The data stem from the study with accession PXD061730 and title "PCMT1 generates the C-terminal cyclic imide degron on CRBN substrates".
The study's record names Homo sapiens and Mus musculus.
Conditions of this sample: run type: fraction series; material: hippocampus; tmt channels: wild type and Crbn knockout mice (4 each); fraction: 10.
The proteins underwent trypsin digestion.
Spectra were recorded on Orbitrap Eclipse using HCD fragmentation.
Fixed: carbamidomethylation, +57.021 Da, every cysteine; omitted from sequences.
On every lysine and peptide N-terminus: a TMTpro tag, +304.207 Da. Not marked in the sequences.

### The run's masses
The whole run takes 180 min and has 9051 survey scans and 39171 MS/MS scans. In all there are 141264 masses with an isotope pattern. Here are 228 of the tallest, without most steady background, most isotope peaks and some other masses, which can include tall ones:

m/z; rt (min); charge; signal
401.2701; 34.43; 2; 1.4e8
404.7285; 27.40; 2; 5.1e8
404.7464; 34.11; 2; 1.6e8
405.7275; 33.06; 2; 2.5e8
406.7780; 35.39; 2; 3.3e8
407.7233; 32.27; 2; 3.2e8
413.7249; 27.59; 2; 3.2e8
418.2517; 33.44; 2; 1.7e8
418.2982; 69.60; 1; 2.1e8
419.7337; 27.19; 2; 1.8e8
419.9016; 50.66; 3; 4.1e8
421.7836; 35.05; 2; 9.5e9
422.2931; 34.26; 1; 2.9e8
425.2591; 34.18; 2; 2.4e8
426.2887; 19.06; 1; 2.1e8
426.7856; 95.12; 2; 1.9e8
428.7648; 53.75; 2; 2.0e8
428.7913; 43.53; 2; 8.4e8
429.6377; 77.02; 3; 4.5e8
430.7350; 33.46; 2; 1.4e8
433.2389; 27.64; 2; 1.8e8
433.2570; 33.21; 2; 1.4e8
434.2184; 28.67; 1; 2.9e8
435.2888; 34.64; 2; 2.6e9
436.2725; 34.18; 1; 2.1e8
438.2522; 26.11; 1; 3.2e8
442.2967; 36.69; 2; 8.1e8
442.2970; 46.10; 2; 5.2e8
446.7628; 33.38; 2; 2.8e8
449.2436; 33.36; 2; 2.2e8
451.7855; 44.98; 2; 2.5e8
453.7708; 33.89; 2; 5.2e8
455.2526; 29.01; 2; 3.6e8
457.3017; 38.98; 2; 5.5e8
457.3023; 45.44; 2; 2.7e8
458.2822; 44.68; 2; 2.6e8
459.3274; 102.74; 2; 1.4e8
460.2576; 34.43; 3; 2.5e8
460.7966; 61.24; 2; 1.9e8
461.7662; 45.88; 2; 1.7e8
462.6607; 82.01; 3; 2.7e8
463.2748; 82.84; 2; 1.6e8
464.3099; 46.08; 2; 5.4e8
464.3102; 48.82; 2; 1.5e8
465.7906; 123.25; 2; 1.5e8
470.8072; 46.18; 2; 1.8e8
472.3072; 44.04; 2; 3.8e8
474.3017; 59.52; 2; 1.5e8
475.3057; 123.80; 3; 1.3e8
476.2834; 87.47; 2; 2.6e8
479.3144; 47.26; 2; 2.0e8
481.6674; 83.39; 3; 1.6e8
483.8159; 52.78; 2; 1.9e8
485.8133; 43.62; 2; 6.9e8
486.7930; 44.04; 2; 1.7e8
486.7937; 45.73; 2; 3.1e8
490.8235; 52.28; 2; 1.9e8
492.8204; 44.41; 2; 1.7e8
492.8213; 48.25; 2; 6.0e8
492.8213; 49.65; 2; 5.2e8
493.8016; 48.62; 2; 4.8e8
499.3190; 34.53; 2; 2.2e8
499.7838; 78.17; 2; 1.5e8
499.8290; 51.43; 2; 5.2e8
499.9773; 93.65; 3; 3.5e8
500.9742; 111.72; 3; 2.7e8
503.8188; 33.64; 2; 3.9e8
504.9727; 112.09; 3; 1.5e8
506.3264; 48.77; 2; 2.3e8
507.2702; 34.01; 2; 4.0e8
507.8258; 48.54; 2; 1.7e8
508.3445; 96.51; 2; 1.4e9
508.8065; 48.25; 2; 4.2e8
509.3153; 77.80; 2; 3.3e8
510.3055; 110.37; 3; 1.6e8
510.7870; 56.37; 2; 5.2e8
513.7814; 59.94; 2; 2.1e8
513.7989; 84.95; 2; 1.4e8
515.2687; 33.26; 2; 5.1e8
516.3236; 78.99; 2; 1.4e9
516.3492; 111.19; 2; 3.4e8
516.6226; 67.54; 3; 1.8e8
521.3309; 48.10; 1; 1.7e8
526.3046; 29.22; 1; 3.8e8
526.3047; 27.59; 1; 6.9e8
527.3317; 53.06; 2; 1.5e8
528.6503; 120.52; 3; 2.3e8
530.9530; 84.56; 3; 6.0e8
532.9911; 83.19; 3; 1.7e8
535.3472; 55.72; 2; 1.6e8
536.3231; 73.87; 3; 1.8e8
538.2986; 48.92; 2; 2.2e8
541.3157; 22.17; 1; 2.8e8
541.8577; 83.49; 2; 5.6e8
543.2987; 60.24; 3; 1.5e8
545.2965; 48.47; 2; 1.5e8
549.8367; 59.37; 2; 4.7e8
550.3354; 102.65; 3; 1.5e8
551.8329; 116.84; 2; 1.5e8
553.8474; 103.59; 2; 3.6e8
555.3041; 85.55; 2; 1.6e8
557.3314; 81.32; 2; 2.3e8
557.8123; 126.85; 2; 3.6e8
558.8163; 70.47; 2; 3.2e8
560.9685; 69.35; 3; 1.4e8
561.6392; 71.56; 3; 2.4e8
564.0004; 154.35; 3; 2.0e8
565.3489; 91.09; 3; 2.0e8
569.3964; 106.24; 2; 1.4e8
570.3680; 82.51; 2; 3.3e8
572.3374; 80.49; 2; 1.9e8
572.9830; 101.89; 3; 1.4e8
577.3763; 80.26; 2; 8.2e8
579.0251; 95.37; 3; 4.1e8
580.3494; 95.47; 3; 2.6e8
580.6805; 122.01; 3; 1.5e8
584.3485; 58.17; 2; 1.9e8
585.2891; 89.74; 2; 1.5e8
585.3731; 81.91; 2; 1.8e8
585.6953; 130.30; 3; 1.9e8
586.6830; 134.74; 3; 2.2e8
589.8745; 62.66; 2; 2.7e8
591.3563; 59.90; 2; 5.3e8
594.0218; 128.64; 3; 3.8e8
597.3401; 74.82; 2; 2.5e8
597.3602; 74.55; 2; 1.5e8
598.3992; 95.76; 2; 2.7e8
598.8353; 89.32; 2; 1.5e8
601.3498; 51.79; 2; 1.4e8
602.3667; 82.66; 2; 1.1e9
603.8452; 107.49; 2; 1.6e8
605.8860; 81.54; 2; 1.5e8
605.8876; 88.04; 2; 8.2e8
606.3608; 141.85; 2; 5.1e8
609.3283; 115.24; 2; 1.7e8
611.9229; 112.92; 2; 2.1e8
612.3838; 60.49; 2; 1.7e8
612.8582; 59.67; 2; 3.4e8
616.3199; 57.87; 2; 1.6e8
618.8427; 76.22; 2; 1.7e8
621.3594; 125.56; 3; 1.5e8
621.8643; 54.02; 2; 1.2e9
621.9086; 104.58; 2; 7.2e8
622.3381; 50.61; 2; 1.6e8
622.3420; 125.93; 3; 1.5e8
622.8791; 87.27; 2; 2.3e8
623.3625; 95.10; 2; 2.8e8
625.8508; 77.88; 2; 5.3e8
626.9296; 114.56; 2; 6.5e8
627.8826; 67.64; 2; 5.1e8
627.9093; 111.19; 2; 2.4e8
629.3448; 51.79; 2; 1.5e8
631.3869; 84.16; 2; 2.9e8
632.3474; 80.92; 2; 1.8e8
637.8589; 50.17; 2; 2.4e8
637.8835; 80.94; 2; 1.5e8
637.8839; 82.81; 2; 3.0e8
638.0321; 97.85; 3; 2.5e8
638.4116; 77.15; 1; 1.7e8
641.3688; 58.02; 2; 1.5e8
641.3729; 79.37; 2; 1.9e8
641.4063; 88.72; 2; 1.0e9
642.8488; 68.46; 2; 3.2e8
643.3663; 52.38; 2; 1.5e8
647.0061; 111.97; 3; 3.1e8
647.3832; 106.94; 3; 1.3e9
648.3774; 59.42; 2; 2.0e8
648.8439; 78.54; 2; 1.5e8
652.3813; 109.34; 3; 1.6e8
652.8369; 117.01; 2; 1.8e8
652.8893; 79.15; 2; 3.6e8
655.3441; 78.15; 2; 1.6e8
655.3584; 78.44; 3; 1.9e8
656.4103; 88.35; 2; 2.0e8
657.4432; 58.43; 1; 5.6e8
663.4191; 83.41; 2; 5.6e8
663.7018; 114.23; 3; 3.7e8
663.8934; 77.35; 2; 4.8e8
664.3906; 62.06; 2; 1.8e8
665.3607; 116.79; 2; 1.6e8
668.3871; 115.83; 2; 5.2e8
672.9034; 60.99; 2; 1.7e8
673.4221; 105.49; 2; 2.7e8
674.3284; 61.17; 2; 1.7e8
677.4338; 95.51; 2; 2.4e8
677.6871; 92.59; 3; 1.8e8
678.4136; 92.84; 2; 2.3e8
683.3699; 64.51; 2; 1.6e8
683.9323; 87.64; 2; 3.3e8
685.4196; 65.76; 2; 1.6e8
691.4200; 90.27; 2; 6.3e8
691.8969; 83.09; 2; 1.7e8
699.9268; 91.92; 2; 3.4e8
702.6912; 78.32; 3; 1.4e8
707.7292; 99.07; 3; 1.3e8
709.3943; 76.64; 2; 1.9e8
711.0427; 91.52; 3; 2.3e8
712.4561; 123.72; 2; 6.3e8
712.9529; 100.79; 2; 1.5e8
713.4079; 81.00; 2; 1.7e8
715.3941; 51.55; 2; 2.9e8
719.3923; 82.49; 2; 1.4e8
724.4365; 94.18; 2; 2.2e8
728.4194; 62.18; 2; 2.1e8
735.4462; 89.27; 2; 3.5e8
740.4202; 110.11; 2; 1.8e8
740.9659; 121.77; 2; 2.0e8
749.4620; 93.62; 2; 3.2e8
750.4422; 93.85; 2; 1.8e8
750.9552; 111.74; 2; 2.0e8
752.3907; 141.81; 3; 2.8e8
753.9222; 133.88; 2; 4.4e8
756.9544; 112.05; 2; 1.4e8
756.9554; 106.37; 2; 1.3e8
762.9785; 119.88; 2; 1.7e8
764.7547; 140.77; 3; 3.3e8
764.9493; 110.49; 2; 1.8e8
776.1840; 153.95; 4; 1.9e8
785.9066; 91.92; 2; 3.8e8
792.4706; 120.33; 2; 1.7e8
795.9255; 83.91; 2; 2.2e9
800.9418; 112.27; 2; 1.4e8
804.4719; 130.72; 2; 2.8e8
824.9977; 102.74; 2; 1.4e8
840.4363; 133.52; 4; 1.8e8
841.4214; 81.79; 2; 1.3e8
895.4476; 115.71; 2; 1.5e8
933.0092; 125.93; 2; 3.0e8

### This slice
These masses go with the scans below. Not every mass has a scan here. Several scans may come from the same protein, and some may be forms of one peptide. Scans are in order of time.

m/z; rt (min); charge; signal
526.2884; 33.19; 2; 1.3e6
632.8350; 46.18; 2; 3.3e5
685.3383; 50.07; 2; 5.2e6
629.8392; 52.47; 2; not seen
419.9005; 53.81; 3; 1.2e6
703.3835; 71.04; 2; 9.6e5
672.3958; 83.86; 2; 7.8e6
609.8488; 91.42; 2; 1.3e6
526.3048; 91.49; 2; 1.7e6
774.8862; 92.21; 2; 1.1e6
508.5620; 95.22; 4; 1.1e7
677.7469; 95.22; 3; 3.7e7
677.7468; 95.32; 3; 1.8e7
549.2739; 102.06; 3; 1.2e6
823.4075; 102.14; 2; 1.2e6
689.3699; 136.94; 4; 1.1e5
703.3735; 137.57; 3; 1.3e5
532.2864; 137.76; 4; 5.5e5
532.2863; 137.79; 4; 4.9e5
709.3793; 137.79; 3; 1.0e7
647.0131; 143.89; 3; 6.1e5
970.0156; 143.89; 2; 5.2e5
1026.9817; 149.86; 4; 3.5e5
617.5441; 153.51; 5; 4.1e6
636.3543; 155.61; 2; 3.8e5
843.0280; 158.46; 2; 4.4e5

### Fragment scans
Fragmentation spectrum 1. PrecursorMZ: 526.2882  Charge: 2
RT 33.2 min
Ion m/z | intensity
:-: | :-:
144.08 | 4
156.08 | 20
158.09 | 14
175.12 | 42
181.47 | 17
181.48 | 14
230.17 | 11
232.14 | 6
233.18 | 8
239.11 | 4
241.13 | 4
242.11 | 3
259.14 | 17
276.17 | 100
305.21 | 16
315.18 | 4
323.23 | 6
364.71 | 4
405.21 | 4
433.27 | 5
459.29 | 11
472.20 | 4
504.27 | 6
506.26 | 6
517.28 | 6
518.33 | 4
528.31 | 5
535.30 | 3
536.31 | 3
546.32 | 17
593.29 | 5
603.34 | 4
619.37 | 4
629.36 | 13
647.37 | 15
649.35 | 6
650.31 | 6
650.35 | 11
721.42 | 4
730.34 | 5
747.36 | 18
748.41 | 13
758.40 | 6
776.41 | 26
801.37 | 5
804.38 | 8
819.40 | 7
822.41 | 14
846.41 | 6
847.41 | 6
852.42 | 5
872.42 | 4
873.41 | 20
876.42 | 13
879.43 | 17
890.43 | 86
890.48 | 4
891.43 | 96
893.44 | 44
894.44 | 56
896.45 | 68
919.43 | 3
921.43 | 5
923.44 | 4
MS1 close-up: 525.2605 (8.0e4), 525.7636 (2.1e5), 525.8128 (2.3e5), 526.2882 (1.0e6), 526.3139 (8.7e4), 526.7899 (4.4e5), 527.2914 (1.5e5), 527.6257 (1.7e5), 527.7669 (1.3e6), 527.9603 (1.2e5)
Top candidate: PGSTETR 99%
From: Lupus La protein homolog (Ssb, P32067)
Assigned peaks: 158.09 (y1-17) | 175.12 (y1) | 259.14 (y2-17) | 276.17 (y2) | 305.21 (cleaved tag) | 405.21 (y3) | 459.29 (b2) | 506.26 (y4) | 517.28 (precursor-18^2) | 518.33 (a3) | 528.31 (b3-18) | 546.32 (b3) | 593.29 (y5) | 619.37 (a4) | 629.36 (b4-18) | 647.37 (b4) | 650.31 (y6) | 748.41 (a5) | 758.40 (b5-18) | 776.41 (b5)

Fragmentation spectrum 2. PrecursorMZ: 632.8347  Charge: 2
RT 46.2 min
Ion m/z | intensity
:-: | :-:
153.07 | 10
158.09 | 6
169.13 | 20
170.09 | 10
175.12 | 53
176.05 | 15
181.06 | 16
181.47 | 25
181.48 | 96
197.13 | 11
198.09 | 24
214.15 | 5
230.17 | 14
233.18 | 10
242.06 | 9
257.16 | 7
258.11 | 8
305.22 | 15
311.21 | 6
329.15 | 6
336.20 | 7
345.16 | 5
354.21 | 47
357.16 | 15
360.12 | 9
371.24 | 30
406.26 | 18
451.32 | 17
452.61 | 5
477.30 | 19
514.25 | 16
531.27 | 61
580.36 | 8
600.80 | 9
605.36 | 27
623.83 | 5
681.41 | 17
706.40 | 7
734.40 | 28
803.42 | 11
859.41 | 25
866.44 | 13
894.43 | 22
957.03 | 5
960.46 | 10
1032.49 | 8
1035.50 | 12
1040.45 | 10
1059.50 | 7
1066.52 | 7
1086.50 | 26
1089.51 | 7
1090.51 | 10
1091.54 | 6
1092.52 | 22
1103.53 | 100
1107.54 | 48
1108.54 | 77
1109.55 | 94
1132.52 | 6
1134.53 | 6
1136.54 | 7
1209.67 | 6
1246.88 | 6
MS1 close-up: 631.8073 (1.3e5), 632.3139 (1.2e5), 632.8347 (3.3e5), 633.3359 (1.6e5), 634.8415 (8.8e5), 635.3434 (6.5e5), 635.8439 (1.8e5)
Top candidate: TAQECPVR 99%
From: Protein WWC2 (Wwc2, Q6NXJ0)
Assigned peaks: 158.09 (y1-17) | 175.12 (y1) | 257.16 (y2-17) | 305.22 (cleaved tag) | 329.15 (AQE internal) | 354.21 (y3-17) | 357.16 (CPV internal) | 371.24 (y3) | 406.26 (b1) | 477.30 (b2) | 514.25 (y4-17) | 531.27 (y4) | 605.36 (b3) | 623.83 (precursor-18^2) | 706.40 (a4) | 734.40 (b4) | 859.41 (y7) | 866.44 (a5) | 894.43 (b5)

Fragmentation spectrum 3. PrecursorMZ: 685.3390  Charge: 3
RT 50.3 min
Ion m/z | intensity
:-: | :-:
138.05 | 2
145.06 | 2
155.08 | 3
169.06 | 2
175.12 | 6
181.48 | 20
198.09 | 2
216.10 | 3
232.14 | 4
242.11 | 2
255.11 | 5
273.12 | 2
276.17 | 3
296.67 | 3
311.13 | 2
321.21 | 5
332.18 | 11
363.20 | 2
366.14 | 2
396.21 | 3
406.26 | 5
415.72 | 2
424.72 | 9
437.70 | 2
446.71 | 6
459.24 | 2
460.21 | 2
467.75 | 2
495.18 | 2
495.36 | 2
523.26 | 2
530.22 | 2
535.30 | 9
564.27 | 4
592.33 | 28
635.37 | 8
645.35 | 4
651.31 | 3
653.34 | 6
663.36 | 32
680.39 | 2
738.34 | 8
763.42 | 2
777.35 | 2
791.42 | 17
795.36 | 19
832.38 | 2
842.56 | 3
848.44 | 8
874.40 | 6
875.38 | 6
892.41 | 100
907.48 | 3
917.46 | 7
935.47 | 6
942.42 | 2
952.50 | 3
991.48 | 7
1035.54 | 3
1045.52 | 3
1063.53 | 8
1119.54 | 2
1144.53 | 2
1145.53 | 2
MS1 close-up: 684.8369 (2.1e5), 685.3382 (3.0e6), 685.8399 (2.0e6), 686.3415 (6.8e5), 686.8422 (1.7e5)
Top candidate: TEGAQGSQVPGSSSNSTR 99%
From: Inactive tyrosine-protein kinase PEAK1 (Peak1, Q69Z38)
Assigned peaks: 145.06 (GS internal) | 155.08 (PG internal) | 175.12 (y1) | 198.09 (SQ-18 internal) | 216.10 (SQ internal) | 242.11 (PGS internal) | 255.11 (QGS-18 internal) | 273.12 (QGS internal) | 276.17 (y2) | 363.20 (y3) | 406.26 (b1) | 437.70 (y9-18^2) | 446.71 (y9^2) | 459.24 (y4-18) | 460.21 (y4-17) | 530.22 (PGSSSN internal) | 535.30 (b2) | 564.27 (y5) | 592.33 (b3) | 635.37 (a4) | 645.35 (b4-18) | 651.31 (y6) | 663.36 (b4) | 738.34 (y7) | 763.42 (a5) | 777.35 (y8-18) | 791.42 (b5) | 795.36 (y8) | 848.44 (b6) | 874.40 (y9-18) | 875.38 (y9-17) | 892.41 (y9) | 907.48 (a7) | 917.46 (b7-18) | 935.47 (b7) | 991.48 (y10) | 1035.54 (a8) | 1045.52 (b8-18) | 1063.53 (b8) | 1119.54 (y11)

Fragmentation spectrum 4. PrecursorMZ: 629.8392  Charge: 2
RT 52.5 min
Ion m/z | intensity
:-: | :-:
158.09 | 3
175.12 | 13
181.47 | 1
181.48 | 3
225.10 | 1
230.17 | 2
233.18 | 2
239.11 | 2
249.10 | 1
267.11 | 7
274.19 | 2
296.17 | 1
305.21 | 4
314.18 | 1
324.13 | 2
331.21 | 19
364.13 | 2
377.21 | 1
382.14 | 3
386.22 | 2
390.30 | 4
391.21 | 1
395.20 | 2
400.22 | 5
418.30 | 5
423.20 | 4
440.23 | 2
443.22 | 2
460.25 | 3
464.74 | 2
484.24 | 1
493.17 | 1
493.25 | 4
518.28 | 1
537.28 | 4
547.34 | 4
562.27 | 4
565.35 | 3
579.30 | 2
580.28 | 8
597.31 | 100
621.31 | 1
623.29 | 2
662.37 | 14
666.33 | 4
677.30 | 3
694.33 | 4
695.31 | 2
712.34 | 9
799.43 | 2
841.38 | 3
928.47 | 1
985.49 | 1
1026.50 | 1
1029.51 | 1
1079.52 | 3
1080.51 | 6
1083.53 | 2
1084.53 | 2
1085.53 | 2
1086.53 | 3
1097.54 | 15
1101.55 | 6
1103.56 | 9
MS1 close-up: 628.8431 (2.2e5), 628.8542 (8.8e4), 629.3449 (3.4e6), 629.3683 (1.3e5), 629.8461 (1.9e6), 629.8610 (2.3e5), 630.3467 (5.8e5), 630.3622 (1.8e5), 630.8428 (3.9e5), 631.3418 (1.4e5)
Top candidate: IEN(+0.98)HEGVR 99%
From: Pyruvate kinase PKM (Pkm, P52480)
Assigned peaks: 158.09 (y1-17) | 175.12 (y1) | 239.11 (HE-28 internal) | 249.10 (HE-18 internal) | 267.11 (HE internal) | 274.19 (y2) | 305.21 (cleaved tag) | 314.18 (y3-17) | 324.13 (HEG internal) | 331.21 (y3) | 364.13 (EN(+0.98)H-18 internal) | 382.14 (EN(+0.98)H internal) | 390.30 (a1) | 391.21 (b4-18^2) | 400.22 (b4^2) | 418.30 (b1) | 423.20 (HEGV internal) | 443.22 (y4-17) | 460.25 (y4) | 464.74 (b5^2) | 484.24 (b6-18^2) | 493.25 (b6^2) | 547.34 (b2) | 579.30 (y5-18) | 580.28 (y5-17) | 597.31 (y5) | 662.37 (b3) | 694.33 (y6-18) | 695.31 (y6-17) | 712.34 (y6) | 799.43 (b4) | 841.38 (y7) | 928.47 (b5) | 985.49 (b6)

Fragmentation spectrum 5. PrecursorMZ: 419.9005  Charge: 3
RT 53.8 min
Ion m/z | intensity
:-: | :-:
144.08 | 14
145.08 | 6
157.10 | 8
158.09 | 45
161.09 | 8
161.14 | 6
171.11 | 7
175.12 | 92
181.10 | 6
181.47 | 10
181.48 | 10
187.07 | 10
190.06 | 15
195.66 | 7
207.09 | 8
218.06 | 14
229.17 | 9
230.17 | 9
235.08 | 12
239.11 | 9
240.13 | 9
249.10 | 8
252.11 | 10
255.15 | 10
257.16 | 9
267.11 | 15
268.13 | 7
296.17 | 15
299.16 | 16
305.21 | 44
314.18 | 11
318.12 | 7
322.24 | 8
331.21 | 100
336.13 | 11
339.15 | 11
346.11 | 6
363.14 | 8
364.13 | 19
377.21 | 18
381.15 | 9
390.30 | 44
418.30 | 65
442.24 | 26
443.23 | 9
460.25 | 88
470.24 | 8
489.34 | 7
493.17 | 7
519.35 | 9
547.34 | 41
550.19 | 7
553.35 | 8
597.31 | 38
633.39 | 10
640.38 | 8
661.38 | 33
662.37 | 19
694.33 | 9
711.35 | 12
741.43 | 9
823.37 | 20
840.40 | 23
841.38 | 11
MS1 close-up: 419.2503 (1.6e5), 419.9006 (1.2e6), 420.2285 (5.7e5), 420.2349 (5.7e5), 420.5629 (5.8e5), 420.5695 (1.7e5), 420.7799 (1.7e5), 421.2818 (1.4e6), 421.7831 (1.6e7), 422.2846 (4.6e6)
Against scan 4, the neutral mass is about 0.98 Da lighter. Shared peaks include scan 4's b1, b2, y1, y3, y4 and y5. Shifted by that mass: scan 4's b3 to 661.38, y6 to 711.35, y7 to 840.40.
Top candidate: IENHEGVR 99%
From: Pyruvate kinase PKM (Pkm, P52480)
Assigned peaks: 157.10 (GV internal) | 158.09 (y1-17) | 175.12 (y1) | 187.07 (EG internal) | 239.11 (HE-28 internal) | 249.10 (HE-18 internal) | 252.11 (NH internal) | 257.16 (y2-17) | 267.11 (HE internal) | 299.16 (y5^2) | 305.21 (cleaved tag) | 314.18 (y3-17) | 331.21 (y3) | 363.14 (ENH-18 internal) | 381.15 (ENH internal) | 390.30 (a1) | 418.30 (b1) | 442.24 (y4-18) | 443.23 (y4-17) | 460.25 (y4) | 519.35 (a2) | 547.34 (b2) | 597.31 (y5) | 633.39 (a3) | 661.38 (b3) | 694.33 (y6-17) | 711.35 (y6) | 823.37 (y7-17) | 840.40 (y7)

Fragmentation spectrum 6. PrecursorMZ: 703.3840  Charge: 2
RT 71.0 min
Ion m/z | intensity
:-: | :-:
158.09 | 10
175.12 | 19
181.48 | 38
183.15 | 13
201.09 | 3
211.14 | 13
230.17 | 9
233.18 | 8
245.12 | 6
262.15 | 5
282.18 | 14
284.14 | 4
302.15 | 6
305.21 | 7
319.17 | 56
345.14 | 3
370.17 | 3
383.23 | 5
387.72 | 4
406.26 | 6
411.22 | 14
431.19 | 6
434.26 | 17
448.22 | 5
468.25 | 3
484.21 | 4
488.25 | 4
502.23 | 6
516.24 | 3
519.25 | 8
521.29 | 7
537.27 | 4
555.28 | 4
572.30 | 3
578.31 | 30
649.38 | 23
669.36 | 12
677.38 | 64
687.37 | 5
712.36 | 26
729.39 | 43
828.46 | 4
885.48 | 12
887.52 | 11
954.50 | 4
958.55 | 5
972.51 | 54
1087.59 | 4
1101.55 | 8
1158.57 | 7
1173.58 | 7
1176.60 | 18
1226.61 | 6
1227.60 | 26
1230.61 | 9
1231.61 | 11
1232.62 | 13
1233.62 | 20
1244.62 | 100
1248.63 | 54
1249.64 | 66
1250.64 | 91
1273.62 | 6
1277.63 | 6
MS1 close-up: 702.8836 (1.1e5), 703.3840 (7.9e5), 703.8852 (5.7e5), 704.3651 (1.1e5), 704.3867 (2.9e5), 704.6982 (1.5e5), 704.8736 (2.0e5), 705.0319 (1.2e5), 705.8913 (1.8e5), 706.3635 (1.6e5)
Top candidate: ESGVPLAEGSR 99%
From: Protein WWC2 (Wwc2, Q6NXJ0)
Assigned peaks: 158.09 (y1-17) | 175.12 (y1) | 245.12 (y2-17) | 262.15 (y2) | 282.18 (PLA internal) | 302.15 (y3-17) | 305.21 (cleaved tag) | 319.17 (y3) | 345.14 (AEGS internal) | 406.26 (a1) | 411.22 (PLAE internal) | 431.19 (y4-17) | 434.26 (b1) | 448.22 (y4) | 468.25 (PLAEG internal) | 502.23 (y5-17) | 519.25 (y5) | 521.29 (b2) | 555.28 (PLAEGS internal) | 578.31 (b3) | 649.38 (a4) | 677.38 (b4) | 712.36 (y7-17) | 729.39 (y7) | 828.46 (y8) | 885.48 (y9) | 887.52 (b6) | 954.50 (y10-18) | 958.55 (b7) | 972.51 (y10) | 1087.59 (b8)

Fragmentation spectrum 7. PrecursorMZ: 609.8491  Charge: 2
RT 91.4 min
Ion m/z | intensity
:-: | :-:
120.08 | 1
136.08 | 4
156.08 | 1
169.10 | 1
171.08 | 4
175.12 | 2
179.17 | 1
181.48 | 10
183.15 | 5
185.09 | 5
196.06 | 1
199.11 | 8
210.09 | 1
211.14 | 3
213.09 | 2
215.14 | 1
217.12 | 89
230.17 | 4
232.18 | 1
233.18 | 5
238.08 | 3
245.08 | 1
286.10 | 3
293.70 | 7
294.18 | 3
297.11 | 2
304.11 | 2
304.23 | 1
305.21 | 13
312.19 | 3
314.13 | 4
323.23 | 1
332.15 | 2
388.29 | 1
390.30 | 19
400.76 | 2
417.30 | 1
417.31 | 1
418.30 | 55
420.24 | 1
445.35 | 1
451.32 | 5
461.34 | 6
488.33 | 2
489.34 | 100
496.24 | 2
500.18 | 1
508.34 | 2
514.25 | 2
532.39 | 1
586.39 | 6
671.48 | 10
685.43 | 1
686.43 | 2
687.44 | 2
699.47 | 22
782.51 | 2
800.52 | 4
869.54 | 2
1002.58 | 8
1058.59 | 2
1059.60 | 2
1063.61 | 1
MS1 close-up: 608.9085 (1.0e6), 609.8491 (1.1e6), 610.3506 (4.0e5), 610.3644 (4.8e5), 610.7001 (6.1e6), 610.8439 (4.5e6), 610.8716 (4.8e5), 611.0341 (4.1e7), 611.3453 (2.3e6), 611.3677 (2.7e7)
Top candidate: LAPITSDPT 99%
From: Pyruvate kinase PKM (Pkm, P52480)
Assigned peaks: 169.10 (AP internal) | 183.15 (PI-28 internal) | 185.09 (DP-28 internal) | 199.11 (y2-18) | 211.14 (PI internal) | 213.09 (DP internal) | 215.14 (IT internal) | 217.12 (y2) | 286.10 (TSD-18 internal) | 294.18 (PIT-18 internal) | 304.11 (TSD internal) | 305.21 (cleaved tag) | 312.19 (PIT internal) | 314.13 (y3-18) | 332.15 (y3) | 390.30 (a1) | 418.30 (b1) | 461.34 (a2) | 489.34 (b2) | 514.25 (PITSD internal) | 586.39 (b3) | 671.48 (a4) | 699.47 (b4) | 782.51 (b5-18) | 800.52 (b5) | 869.54 (b6-18) | 1002.58 (b7)

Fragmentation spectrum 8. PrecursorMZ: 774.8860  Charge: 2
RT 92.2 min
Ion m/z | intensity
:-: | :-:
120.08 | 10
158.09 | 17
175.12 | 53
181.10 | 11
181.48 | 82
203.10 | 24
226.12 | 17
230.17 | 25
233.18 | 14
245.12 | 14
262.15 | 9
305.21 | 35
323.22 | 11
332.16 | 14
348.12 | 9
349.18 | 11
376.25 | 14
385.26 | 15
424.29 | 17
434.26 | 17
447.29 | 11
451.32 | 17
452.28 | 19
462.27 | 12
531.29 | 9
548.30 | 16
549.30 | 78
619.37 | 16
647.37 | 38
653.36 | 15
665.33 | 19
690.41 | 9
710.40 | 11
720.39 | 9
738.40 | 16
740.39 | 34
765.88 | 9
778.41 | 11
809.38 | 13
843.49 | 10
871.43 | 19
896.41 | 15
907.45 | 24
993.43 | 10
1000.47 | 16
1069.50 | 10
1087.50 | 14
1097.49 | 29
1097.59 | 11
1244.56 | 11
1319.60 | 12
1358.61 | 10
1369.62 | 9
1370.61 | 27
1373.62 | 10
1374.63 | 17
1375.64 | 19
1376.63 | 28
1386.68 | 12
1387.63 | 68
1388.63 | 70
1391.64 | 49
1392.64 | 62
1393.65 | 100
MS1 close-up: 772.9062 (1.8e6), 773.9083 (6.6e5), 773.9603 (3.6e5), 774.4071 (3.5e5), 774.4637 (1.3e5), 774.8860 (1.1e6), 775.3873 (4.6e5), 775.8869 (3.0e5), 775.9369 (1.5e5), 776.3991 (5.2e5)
Top candidate: FSNSMESLSSR 99%
From: Inactive tyrosine-protein kinase PEAK1 (Peak1, Q69Z38)
Assigned peaks: 120.08 (immonium F) | 158.09 (y1-17) | 175.12 (y1) | 245.12 (y2-17) | 262.15 (y2) | 305.21 (cleaved tag) | 332.16 (y3-17) | 348.12 (SME internal) | 349.18 (y3) | 424.29 (a1) | 452.28 (b1) | 462.27 (y4) | 531.29 (y5-18) | 549.30 (y5) | 653.36 (b3) | 740.39 (b4) | 765.88 (precursor-18^2) | 809.38 (y7) | 871.43 (b5) | 896.41 (y8) | 993.43 (y9-17) | 1000.47 (b6) | 1069.50 (b7-18) | 1087.50 (b7) | 1097.49 (y10)

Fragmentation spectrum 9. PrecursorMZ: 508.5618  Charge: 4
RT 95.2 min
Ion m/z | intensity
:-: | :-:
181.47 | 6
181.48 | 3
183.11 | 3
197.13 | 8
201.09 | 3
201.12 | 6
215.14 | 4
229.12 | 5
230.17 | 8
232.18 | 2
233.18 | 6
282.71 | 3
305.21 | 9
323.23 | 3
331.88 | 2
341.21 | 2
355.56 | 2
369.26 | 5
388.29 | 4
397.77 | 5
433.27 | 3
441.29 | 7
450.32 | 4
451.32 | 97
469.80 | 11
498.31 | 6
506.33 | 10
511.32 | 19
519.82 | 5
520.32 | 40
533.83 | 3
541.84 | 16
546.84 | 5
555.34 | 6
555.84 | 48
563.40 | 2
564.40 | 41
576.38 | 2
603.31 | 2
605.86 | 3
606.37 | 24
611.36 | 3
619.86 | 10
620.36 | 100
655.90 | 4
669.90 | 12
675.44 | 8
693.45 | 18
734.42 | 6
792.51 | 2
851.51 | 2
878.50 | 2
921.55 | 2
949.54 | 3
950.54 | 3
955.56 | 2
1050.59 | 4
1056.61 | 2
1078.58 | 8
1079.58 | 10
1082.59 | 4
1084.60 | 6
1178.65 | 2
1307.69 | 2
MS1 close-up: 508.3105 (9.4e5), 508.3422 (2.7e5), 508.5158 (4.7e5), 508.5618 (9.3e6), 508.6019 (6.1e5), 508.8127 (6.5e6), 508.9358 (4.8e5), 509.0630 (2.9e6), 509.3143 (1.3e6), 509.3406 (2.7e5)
Top candidate: KGSGTAEVELK 99%
From: Pyruvate kinase PKM (Pkm, P52480)
Assigned peaks: 201.09 (AE internal) | 201.12 (EV-28 internal) | 229.12 (EV internal) | 282.71 (y2^2) | 305.21 (cleaved tag) | 369.26 (b1^2) | 397.77 (b2^2) | 441.29 (b3^2) | 451.32 (y1) | 469.80 (b4^2) | 511.32 (b5-18^2) | 520.32 (b5^2) | 546.84 (b6-18^2) | 555.84 (b6^2) | 564.40 (y2) | 611.36 (b7-18^2) | 620.36 (b7^2) | 669.90 (b8^2) | 675.44 (y3-18) | 693.45 (y3) | 734.42 (b9^2) | 792.51 (y4)

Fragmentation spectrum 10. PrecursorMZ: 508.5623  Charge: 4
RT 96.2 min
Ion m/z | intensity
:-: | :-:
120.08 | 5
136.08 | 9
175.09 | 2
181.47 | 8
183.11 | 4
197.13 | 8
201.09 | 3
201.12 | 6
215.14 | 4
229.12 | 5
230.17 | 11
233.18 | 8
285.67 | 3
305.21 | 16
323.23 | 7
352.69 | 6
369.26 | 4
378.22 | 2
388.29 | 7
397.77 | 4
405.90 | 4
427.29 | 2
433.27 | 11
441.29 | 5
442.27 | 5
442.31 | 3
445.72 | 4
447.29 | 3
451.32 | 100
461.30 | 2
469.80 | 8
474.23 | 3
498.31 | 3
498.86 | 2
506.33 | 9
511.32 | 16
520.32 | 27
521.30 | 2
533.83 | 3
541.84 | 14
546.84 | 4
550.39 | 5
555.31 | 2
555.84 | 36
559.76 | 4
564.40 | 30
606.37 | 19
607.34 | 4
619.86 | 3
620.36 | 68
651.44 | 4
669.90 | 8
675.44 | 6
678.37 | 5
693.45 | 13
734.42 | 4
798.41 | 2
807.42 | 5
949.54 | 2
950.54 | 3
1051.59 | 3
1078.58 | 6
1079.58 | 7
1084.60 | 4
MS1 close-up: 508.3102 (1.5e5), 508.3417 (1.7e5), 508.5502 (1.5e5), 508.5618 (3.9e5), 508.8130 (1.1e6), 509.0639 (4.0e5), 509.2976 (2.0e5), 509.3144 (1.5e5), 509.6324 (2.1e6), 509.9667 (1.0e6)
Same precursor as scan 9. The peaks in common include scan 9's b5^2, b6^2, b7^2, b8^2, b9^2, y1, y2 and y3.
Top candidate: KGSGTAEVELK 99%
From: Pyruvate kinase PKM (Pkm, P52480)
Assigned peaks: 201.09 (AE internal) | 201.12 (EV-28 internal) | 229.12 (EV internal) | 305.21 (cleaved tag) | 369.26 (b1^2) | 397.77 (b2^2) | 441.29 (b3^2) | 451.32 (y1) | 469.80 (b4^2) | 511.32 (b5-18^2) | 520.32 (b5^2) | 546.84 (b6-18^2) | 555.84 (b6^2) | 564.40 (y2) | 620.36 (b7^2) | 669.90 (b8^2) | 675.44 (y3-18) | 693.45 (y3) | 734.42 (b9^2)

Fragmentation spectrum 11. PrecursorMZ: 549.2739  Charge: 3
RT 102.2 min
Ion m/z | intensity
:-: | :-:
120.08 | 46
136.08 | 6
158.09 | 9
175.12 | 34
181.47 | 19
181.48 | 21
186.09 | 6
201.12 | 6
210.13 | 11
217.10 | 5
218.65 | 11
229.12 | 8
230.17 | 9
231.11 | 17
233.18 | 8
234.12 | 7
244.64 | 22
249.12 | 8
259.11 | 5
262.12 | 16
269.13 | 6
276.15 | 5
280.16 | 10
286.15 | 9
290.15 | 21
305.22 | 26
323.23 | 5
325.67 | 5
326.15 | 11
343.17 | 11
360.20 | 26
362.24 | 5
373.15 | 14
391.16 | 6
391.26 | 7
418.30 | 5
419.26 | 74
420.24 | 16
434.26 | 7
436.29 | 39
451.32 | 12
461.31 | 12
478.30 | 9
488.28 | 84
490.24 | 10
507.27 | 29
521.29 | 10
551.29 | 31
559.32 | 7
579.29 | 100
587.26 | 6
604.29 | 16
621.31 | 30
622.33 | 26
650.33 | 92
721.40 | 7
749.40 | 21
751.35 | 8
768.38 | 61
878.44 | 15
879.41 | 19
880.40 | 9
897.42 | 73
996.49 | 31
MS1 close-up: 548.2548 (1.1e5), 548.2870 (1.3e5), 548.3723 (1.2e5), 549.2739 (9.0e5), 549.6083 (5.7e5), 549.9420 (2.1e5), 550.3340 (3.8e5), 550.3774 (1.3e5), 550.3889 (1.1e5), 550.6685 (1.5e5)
Top candidate: NCAVEFNFGQR 99%
From: Heterogeneous nuclear ribonucleoprotein U-like protein 1 (Hnrnpul1, Q8VDM6)
Assigned peaks: 120.08 (immonium F) | 158.09 (y1-17) | 175.12 (y1) | 186.09 (GQ internal) | 201.12 (VE-28 internal) | 229.12 (VE internal) | 234.12 (FN-28 internal) | 262.12 (FN internal) | 286.15 (y2-17) | 305.22 (cleaved tag) | 343.17 (y3-17) | 360.20 (y3) | 373.15 (EFN-18 internal) | 391.16 (EFN internal) | 391.26 (a1) | 419.26 (b1) | 490.24 (y4-17) | 507.27 (y4) | 551.29 (a2) | 579.29 (b2) | 604.29 (y5-17) | 621.31 (y5) | 622.33 (a3) | 650.33 (b3) | 721.40 (a4) | 749.40 (b4) | 751.35 (y6-17) | 768.38 (y6) | 878.44 (b5) | 879.41 (y7-18) | 880.40 (y7-17) | 897.42 (y7) | 996.49 (y8)

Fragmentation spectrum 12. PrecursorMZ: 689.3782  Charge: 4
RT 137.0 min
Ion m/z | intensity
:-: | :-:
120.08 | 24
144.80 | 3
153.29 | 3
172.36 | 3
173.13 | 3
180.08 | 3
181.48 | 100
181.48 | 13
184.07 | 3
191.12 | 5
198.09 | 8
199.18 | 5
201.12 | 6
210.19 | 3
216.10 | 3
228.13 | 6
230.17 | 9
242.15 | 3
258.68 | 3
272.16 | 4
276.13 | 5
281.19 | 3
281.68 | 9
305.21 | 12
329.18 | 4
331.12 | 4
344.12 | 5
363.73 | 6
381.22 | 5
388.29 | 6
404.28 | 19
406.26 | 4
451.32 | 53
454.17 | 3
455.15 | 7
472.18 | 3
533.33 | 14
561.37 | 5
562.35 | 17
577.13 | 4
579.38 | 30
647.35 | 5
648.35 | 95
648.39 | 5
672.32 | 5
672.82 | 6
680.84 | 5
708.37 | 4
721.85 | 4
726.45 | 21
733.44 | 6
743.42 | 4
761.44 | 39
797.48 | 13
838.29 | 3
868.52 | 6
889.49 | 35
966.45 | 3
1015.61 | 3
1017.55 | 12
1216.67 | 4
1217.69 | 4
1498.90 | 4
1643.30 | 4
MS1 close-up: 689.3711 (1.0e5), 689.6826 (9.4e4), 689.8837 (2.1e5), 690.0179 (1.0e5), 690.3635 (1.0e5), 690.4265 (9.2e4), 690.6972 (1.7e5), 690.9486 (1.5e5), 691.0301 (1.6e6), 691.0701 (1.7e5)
Top candidate: VEDIQQNNDVVQSLAAFQK 99%
From: Bifunctional apoptosis regulator (Bfar, Q8R079)
Assigned peaks: 120.08 (immonium F) | 173.13 (SL-28 internal) | 198.09 (QS-18 internal) | 201.12 (SL internal) | 216.10 (QS internal) | 228.13 (VQ internal) | 242.15 (IQ internal) | 272.16 (SLA internal) | 276.13 (FQ internal) | 281.68 (y2-17^2) | 305.21 (cleaved tag) | 329.18 (QSL internal) | 344.12 (NND internal) | 363.73 (y3^2) | 404.28 (b1) | 451.32 (y1) | 472.18 (QNND internal) | 533.33 (b2) | 561.37 (y2-18) | 562.35 (y2-17) | 579.38 (y2) | 648.35 (b3) | 726.45 (y3) | 733.44 (a4) | 743.42 (b4-18) | 761.44 (b4) | 797.48 (y4) | 868.52 (y5) | 889.49 (b5) | 1017.55 (b6)

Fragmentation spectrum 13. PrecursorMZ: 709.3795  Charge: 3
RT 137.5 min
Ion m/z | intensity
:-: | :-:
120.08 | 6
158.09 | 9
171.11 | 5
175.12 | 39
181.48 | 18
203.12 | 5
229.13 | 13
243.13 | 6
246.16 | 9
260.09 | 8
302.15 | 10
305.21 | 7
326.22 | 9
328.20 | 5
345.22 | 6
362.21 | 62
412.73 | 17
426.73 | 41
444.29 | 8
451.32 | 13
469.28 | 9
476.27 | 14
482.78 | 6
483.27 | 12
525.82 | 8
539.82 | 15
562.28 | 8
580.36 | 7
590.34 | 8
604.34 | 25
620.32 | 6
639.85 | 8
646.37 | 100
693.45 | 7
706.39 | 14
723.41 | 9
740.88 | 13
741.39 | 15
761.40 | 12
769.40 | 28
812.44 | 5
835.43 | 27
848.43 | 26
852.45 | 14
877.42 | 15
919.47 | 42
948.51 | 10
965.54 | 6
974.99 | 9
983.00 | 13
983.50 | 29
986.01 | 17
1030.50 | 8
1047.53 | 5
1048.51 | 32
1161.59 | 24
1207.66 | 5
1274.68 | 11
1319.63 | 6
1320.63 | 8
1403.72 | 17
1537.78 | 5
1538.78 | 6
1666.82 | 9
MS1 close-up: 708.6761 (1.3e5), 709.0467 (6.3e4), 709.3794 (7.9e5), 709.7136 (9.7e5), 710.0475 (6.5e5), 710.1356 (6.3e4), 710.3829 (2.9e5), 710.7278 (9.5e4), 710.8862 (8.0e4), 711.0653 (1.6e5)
Top candidate: RFDEILEASDGIMVAR 99%
From: Pyruvate kinase PKM (Pkm, P52480)
Assigned peaks: 120.08 (immonium F) | 158.09 (y1-17) | 171.11 (GI internal) | 175.12 (y1) | 229.13 (y2-17) | 243.13 (EI internal) | 246.16 (y2) | 260.09 (SDG internal) | 302.15 (GIM internal) | 305.21 (cleaved tag) | 328.20 (y3-17) | 345.22 (y3) | 362.21 (b3^2) | 426.73 (b4^2) | 476.27 (y4) | 483.27 (b5^2) | 539.82 (b6^2) | 604.34 (b7^2) | 639.85 (b8^2) | 646.37 (y6) | 706.39 (b3-17) | 723.41 (b3) | 740.88 (b10^2) | 741.39 (b10^2+i) | 761.40 (y7) | 769.40 (b11^2) | 835.43 (b4-17) | 848.43 (y8) | 852.45 (b4) | 919.47 (y9) | 948.51 (b5-17) | 965.54 (b5) | 1030.50 (y10-18) | 1048.51 (y10) | 1161.59 (y11) | 1207.66 (b7) | 1274.68 (y12) | 1403.72 (y13) | 1537.78 (b11) | 1538.78 (b11+i)

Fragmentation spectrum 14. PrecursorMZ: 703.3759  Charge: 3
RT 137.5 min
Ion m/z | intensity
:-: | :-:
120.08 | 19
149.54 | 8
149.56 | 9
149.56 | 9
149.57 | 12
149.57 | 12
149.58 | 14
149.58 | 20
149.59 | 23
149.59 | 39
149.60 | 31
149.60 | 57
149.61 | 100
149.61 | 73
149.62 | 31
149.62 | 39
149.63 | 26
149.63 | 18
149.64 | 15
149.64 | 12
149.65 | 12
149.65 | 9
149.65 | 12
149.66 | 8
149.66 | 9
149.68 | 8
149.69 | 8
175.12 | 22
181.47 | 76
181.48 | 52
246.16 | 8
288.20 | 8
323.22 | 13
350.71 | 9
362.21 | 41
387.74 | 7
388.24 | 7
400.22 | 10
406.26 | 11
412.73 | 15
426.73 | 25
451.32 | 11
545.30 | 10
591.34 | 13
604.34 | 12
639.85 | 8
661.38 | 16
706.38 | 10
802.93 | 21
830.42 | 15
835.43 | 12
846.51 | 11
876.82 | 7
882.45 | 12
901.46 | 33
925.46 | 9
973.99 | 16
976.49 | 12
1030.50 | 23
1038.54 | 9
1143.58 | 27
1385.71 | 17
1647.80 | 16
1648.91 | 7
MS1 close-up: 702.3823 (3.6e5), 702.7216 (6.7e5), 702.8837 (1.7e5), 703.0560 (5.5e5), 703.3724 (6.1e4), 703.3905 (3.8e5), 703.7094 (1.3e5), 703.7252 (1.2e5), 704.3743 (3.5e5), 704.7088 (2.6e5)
Top candidate: RFDEILEAS(-18.01)DGIMVAR 45%; else RFDEILEASD(-18.01)GIMVAR 40%
The fragments leave the site open.
From: Pyruvate kinase PKM (Pkm, P52480)
Assigned peaks for the leading candidate: 120.08 (immonium F) | 175.12 (y1) | 246.16 (y2) | 362.21 (b3^2) | 426.73 (b4^2) | 604.34 (b7^2) | 639.85 (b8^2) | 706.38 (b3-17) | 830.42 (y8) | 835.43 (b4-17) | 882.45 (b13^2) | 901.46 (y9) | 1030.50 (y10) | 1143.58 (y11) | 1385.71 (y13) | 1647.80 (y15)

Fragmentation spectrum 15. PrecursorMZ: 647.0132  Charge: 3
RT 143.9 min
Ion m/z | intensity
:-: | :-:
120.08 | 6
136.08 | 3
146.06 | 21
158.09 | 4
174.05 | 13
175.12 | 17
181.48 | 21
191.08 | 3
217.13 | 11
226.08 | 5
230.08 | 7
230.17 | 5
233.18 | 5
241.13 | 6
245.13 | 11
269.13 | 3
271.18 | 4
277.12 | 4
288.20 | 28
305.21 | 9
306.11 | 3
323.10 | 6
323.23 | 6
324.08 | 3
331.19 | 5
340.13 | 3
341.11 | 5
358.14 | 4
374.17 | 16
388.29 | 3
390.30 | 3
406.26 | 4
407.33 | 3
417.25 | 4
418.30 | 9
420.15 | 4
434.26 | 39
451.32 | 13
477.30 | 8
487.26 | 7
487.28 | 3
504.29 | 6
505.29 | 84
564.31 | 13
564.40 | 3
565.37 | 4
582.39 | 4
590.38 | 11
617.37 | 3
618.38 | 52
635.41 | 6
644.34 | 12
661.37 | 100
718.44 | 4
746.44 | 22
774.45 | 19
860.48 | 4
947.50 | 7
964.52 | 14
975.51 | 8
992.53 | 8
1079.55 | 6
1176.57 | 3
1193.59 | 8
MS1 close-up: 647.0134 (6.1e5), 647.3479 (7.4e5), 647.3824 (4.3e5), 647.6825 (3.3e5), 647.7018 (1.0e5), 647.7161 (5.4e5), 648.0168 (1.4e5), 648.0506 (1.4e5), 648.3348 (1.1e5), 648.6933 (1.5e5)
Top candidate: EALQNDW(+3.99)LPFELR 90%
From: UBX domain-containing protein 6 (Ubxn6, Q99PL6)
Assigned peaks: 120.08 (immonium F) | 158.09 (y1-17) | 175.12 (y1) | 217.13 (PF-28 internal) | 230.08 (ND internal) | 245.13 (PF internal) | 271.18 (y2-17) | 277.12 (FE internal) | 288.20 (y2) | 305.21 (cleaved tag) | 306.11 (DW(+3.99) internal) | 331.19 (y5^2) | 358.14 (QND internal) | 374.17 (PFE internal) | 406.26 (a1) | 417.25 (y3) | 420.15 (NDW(+3.99) internal) | 434.26 (b1) | 477.30 (a2) | 487.26 (LPFE internal) | 487.28 (b2-18) | 505.29 (b2) | 564.31 (y4) | 590.38 (a3) | 618.38 (b3) | 644.34 (y5-17) | 661.37 (y5) | 718.44 (a4) | 746.44 (b4) | 774.45 (y6) | 860.48 (b5) | 947.50 (y7-17) | 964.52 (y7) | 975.51 (b6) | 1079.55 (y8) | 1176.57 (y9-17) | 1193.59 (y9)

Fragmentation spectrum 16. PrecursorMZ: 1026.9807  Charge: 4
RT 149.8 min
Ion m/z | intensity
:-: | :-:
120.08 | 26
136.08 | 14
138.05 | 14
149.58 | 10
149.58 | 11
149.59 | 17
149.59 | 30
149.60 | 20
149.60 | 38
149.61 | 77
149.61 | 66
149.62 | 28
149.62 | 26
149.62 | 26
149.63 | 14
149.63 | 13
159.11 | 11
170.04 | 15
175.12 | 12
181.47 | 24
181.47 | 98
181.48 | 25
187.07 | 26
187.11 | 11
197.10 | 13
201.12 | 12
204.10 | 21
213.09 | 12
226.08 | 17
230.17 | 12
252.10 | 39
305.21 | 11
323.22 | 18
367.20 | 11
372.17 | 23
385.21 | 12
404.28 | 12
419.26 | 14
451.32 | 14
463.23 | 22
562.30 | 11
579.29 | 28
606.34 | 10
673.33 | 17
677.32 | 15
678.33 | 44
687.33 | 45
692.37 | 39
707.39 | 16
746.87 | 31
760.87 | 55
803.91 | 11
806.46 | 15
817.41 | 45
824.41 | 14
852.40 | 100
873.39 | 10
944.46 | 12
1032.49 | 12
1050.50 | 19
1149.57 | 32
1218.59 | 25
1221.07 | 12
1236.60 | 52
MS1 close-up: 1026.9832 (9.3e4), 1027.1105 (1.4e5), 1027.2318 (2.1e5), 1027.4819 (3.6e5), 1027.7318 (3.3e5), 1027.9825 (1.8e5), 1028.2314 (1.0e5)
Top candidate: NCLCPTVSHFIPSSFCVEPDIHVDANGIDSVENA 90%
From: Glycerophosphocholine phosphodiesterase GPCPD1 (Gpcpd1, Q8C0L9)
Assigned peaks: 120.08 (immonium F) | 187.07 (y2-17) | 204.10 (y2) | 305.21 (cleaved tag) | 372.17 (SHF internal) | 385.21 (PTVS internal) | 419.26 (b1) | 463.23 (PDIH internal) | 562.30 (PDIHV internal) | 579.29 (b2) | 677.32 (PDIHVD internal) | 678.33 (b9-18^2) | 687.33 (b9^2) | 692.37 (b3) | 760.87 (b10^2) | 817.41 (b11^2) | 824.41 (a4) | 852.40 (b4) | 944.46 (b14-17^2) | 1032.49 (b6-18) | 1050.50 (b6) | 1149.57 (b7) | 1218.59 (b8-18) | 1236.60 (b8)

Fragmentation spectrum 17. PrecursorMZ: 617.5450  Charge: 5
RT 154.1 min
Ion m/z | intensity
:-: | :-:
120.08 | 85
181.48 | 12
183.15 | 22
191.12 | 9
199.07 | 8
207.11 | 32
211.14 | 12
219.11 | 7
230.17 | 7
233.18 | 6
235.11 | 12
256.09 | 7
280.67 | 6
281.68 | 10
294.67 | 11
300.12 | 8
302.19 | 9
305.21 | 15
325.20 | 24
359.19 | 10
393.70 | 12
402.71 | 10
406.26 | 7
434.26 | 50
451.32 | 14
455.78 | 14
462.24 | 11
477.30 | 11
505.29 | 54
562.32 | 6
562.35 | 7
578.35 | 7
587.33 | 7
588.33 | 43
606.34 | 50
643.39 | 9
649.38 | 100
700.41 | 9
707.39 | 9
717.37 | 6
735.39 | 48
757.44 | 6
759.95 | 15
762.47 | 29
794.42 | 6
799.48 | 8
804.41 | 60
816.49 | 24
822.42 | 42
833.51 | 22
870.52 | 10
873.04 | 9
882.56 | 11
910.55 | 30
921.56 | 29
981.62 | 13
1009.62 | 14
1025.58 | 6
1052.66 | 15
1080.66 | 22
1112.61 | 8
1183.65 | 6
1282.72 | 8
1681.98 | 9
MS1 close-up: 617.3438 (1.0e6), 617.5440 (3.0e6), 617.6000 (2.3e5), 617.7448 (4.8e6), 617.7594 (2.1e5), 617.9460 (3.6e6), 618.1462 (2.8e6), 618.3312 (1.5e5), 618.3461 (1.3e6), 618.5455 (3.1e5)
Top candidate: EATESFASDPILYRPVAVALDT(-18.01)K 50%; else EATESFASDPILYRPVAVALD(-18.01)TK 40%
The fragments leave the site open.
From: Pyruvate kinase PKM (Pkm, P52480)
Assigned peaks for the leading candidate: 120.08 (immonium F) | 183.15 (PI-28 internal) | 191.12 (FA-28 internal) | 199.07 (DT(-18.01) internal) | 207.11 (SF-28 internal) | 211.14 (PI internal) | 219.11 (FA internal) | 235.11 (SF internal) | 300.12 (SDP internal) | 305.21 (cleaved tag) | 325.20 (y3^2) | 406.26 (a1) | 434.26 (b1) | 451.32 (y1) | 477.30 (a2) | 505.29 (b2) | 578.35 (a3) | 588.33 (b3-18) | 606.34 (b3) | 643.39 (PILYR internal) | 649.38 (y3) | 707.39 (a4) | 717.37 (b4-18) | 735.39 (b4) | 759.95 (y11^2) | 762.47 (y4) | 794.42 (a5) | 804.41 (b5-18) | 816.49 (y12^2) | 822.42 (b5) | 833.51 (y5) | 873.04 (y13^2) | 921.56 (y14^2)

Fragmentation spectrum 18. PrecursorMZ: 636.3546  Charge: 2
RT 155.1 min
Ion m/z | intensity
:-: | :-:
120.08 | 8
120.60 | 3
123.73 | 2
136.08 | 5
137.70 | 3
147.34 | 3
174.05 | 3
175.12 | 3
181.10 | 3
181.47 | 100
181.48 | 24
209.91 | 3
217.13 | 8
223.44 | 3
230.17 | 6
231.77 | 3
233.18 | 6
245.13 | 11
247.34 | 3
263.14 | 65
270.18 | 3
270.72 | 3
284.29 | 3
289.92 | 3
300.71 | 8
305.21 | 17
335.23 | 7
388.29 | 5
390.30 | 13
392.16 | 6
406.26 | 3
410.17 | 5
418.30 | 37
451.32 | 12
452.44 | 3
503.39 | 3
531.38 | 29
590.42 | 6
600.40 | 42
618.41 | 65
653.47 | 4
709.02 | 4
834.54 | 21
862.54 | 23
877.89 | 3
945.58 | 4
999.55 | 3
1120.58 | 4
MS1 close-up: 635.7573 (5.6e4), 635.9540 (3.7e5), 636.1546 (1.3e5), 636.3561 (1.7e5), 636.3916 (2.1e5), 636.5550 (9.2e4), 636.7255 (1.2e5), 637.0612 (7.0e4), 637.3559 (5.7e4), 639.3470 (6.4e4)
Top candidate: LLSPFM(+15.99)PF 99%
From: Valine--tRNA ligase (Vars1, Q9Z1Q9)
Assigned peaks: 120.08 (immonium F) | 245.13 (y2-18) | 263.14 (y2) | 305.21 (cleaved tag) | 390.30 (a1) | 392.16 (y3-18) | 410.17 (y3) | 418.30 (b1) | 503.39 (a2) | 531.38 (b2) | 590.42 (a3) | 600.40 (b3-18) | 618.41 (b3) | 834.54 (a5) | 862.54 (b5) | 945.58 (b6-64)

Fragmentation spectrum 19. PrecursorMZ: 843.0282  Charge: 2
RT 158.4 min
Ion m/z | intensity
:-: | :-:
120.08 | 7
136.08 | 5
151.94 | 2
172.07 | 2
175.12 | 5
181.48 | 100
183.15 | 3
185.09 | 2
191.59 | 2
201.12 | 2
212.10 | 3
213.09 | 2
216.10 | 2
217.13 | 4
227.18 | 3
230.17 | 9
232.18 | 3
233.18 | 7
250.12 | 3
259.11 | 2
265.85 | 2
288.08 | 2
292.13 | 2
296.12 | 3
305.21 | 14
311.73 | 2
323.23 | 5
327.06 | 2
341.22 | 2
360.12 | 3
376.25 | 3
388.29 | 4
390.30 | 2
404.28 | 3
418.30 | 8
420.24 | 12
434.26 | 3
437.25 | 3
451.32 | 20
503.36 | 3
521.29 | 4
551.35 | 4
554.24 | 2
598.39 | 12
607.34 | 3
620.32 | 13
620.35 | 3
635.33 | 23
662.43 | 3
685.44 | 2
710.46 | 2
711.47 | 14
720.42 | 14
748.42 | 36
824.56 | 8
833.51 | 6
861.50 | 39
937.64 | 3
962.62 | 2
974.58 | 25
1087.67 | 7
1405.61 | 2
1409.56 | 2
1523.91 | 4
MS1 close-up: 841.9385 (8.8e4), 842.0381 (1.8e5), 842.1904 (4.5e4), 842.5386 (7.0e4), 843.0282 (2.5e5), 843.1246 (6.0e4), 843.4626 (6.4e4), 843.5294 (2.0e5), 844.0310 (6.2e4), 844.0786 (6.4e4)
Top candidate: DTNLLILFK 99%
From: Lupus La protein homolog (Ssb, P32067)
Assigned peaks: 120.08 (immonium F) | 216.10 (TN internal) | 227.18 (LL internal) | 305.21 (cleaved tag) | 341.22 (NLL internal) | 420.24 (b1) | 451.32 (y1) | 521.29 (b2) | 598.39 (y2) | 607.34 (a3) | 635.33 (b3) | 711.47 (y3) | 720.42 (a4) | 748.42 (b4) | 824.56 (y4) | 833.51 (a5) | 861.50 (b5) | 937.64 (y5) | 974.58 (b6) | 1087.67 (b7)

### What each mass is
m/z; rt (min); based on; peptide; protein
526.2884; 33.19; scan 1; PGSTETR; Ssb
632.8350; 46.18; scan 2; TAQECPVR; Wwc2
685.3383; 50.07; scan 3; TEGAQGSQVPGSSSNSTR; Peak1
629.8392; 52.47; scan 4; IEN(+0.98)HEGVR; Pkm
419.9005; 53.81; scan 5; IENHEGVR; Pkm
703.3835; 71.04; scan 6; ESGVPLAEGSR; Wwc2
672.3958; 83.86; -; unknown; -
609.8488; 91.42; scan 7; LAPITSDPT; Pkm
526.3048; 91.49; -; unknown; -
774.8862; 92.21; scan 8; FSNSMESLSSR; Peak1
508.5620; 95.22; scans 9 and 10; KGSGTAEVELK; Pkm
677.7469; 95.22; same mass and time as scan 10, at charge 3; KGSGTAEVELK; Pkm
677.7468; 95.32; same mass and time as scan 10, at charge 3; KGSGTAEVELK; Pkm
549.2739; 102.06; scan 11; NCAVEFNFGQR; Hnrnpul1
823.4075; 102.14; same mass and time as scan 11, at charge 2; NCAVEFNFGQR; Hnrnpul1
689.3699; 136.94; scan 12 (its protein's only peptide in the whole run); VEDIQQNNDVVQSLAAFQK; Bfar (rests on one peptide)
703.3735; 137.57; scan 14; RFDEILEAS(-18.01)DGIMVAR (site uncertain); Pkm
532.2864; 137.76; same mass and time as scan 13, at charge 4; RFDEILEASDGIMVAR; Pkm
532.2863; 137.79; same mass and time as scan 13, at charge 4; RFDEILEASDGIMVAR; Pkm
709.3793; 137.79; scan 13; RFDEILEASDGIMVAR; Pkm
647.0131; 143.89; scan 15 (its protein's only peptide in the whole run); EALQNDW(+3.99)LPFELR; Ubxn6 (rests on one peptide)
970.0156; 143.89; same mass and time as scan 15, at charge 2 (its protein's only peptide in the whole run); EALQNDW(+3.99)LPFELR; Ubxn6 (rests on one peptide)
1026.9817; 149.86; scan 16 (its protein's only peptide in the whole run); NCLCPTVSHFIPSSFCVEPDIHVDANGIDSVENA; Gpcpd1 (rests on one peptide)
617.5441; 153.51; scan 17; EATESFASDPILYRPVAVALDT(-18.01)K (site uncertain); Pkm
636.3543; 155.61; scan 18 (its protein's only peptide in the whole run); LLSPFM(+15.99)PF; Vars1 (rests on one peptide)
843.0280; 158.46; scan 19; DTNLLILFK; Ssb

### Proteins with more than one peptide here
- Scans 1 and 19: 2 peptides of Lupus La protein homolog (Ssb, P32067). These scans cover residues 177-185 and 217-223 of its 415 residues.
- Scans 2 and 6: 2 peptides of Protein WWC2 (Wwc2, Q6NXJ0). These scans cover residues 911-921 and 1052-1059 of its 1187 residues.
- Scans 3 and 8: 2 peptides of Inactive tyrosine-protein kinase PEAK1 (Peak1, Q69Z38). These scans cover residues 742-759 and 1236-1246 of its 1735 residues.
- Scans 4, 5, 7, 9, 10, 13, 14 and 17: 5 peptides of Pyruvate kinase PKM (Pkm, P52480). These scans cover residues 93-115, 125-135, 271-294 and 401-409 of its 531 residues.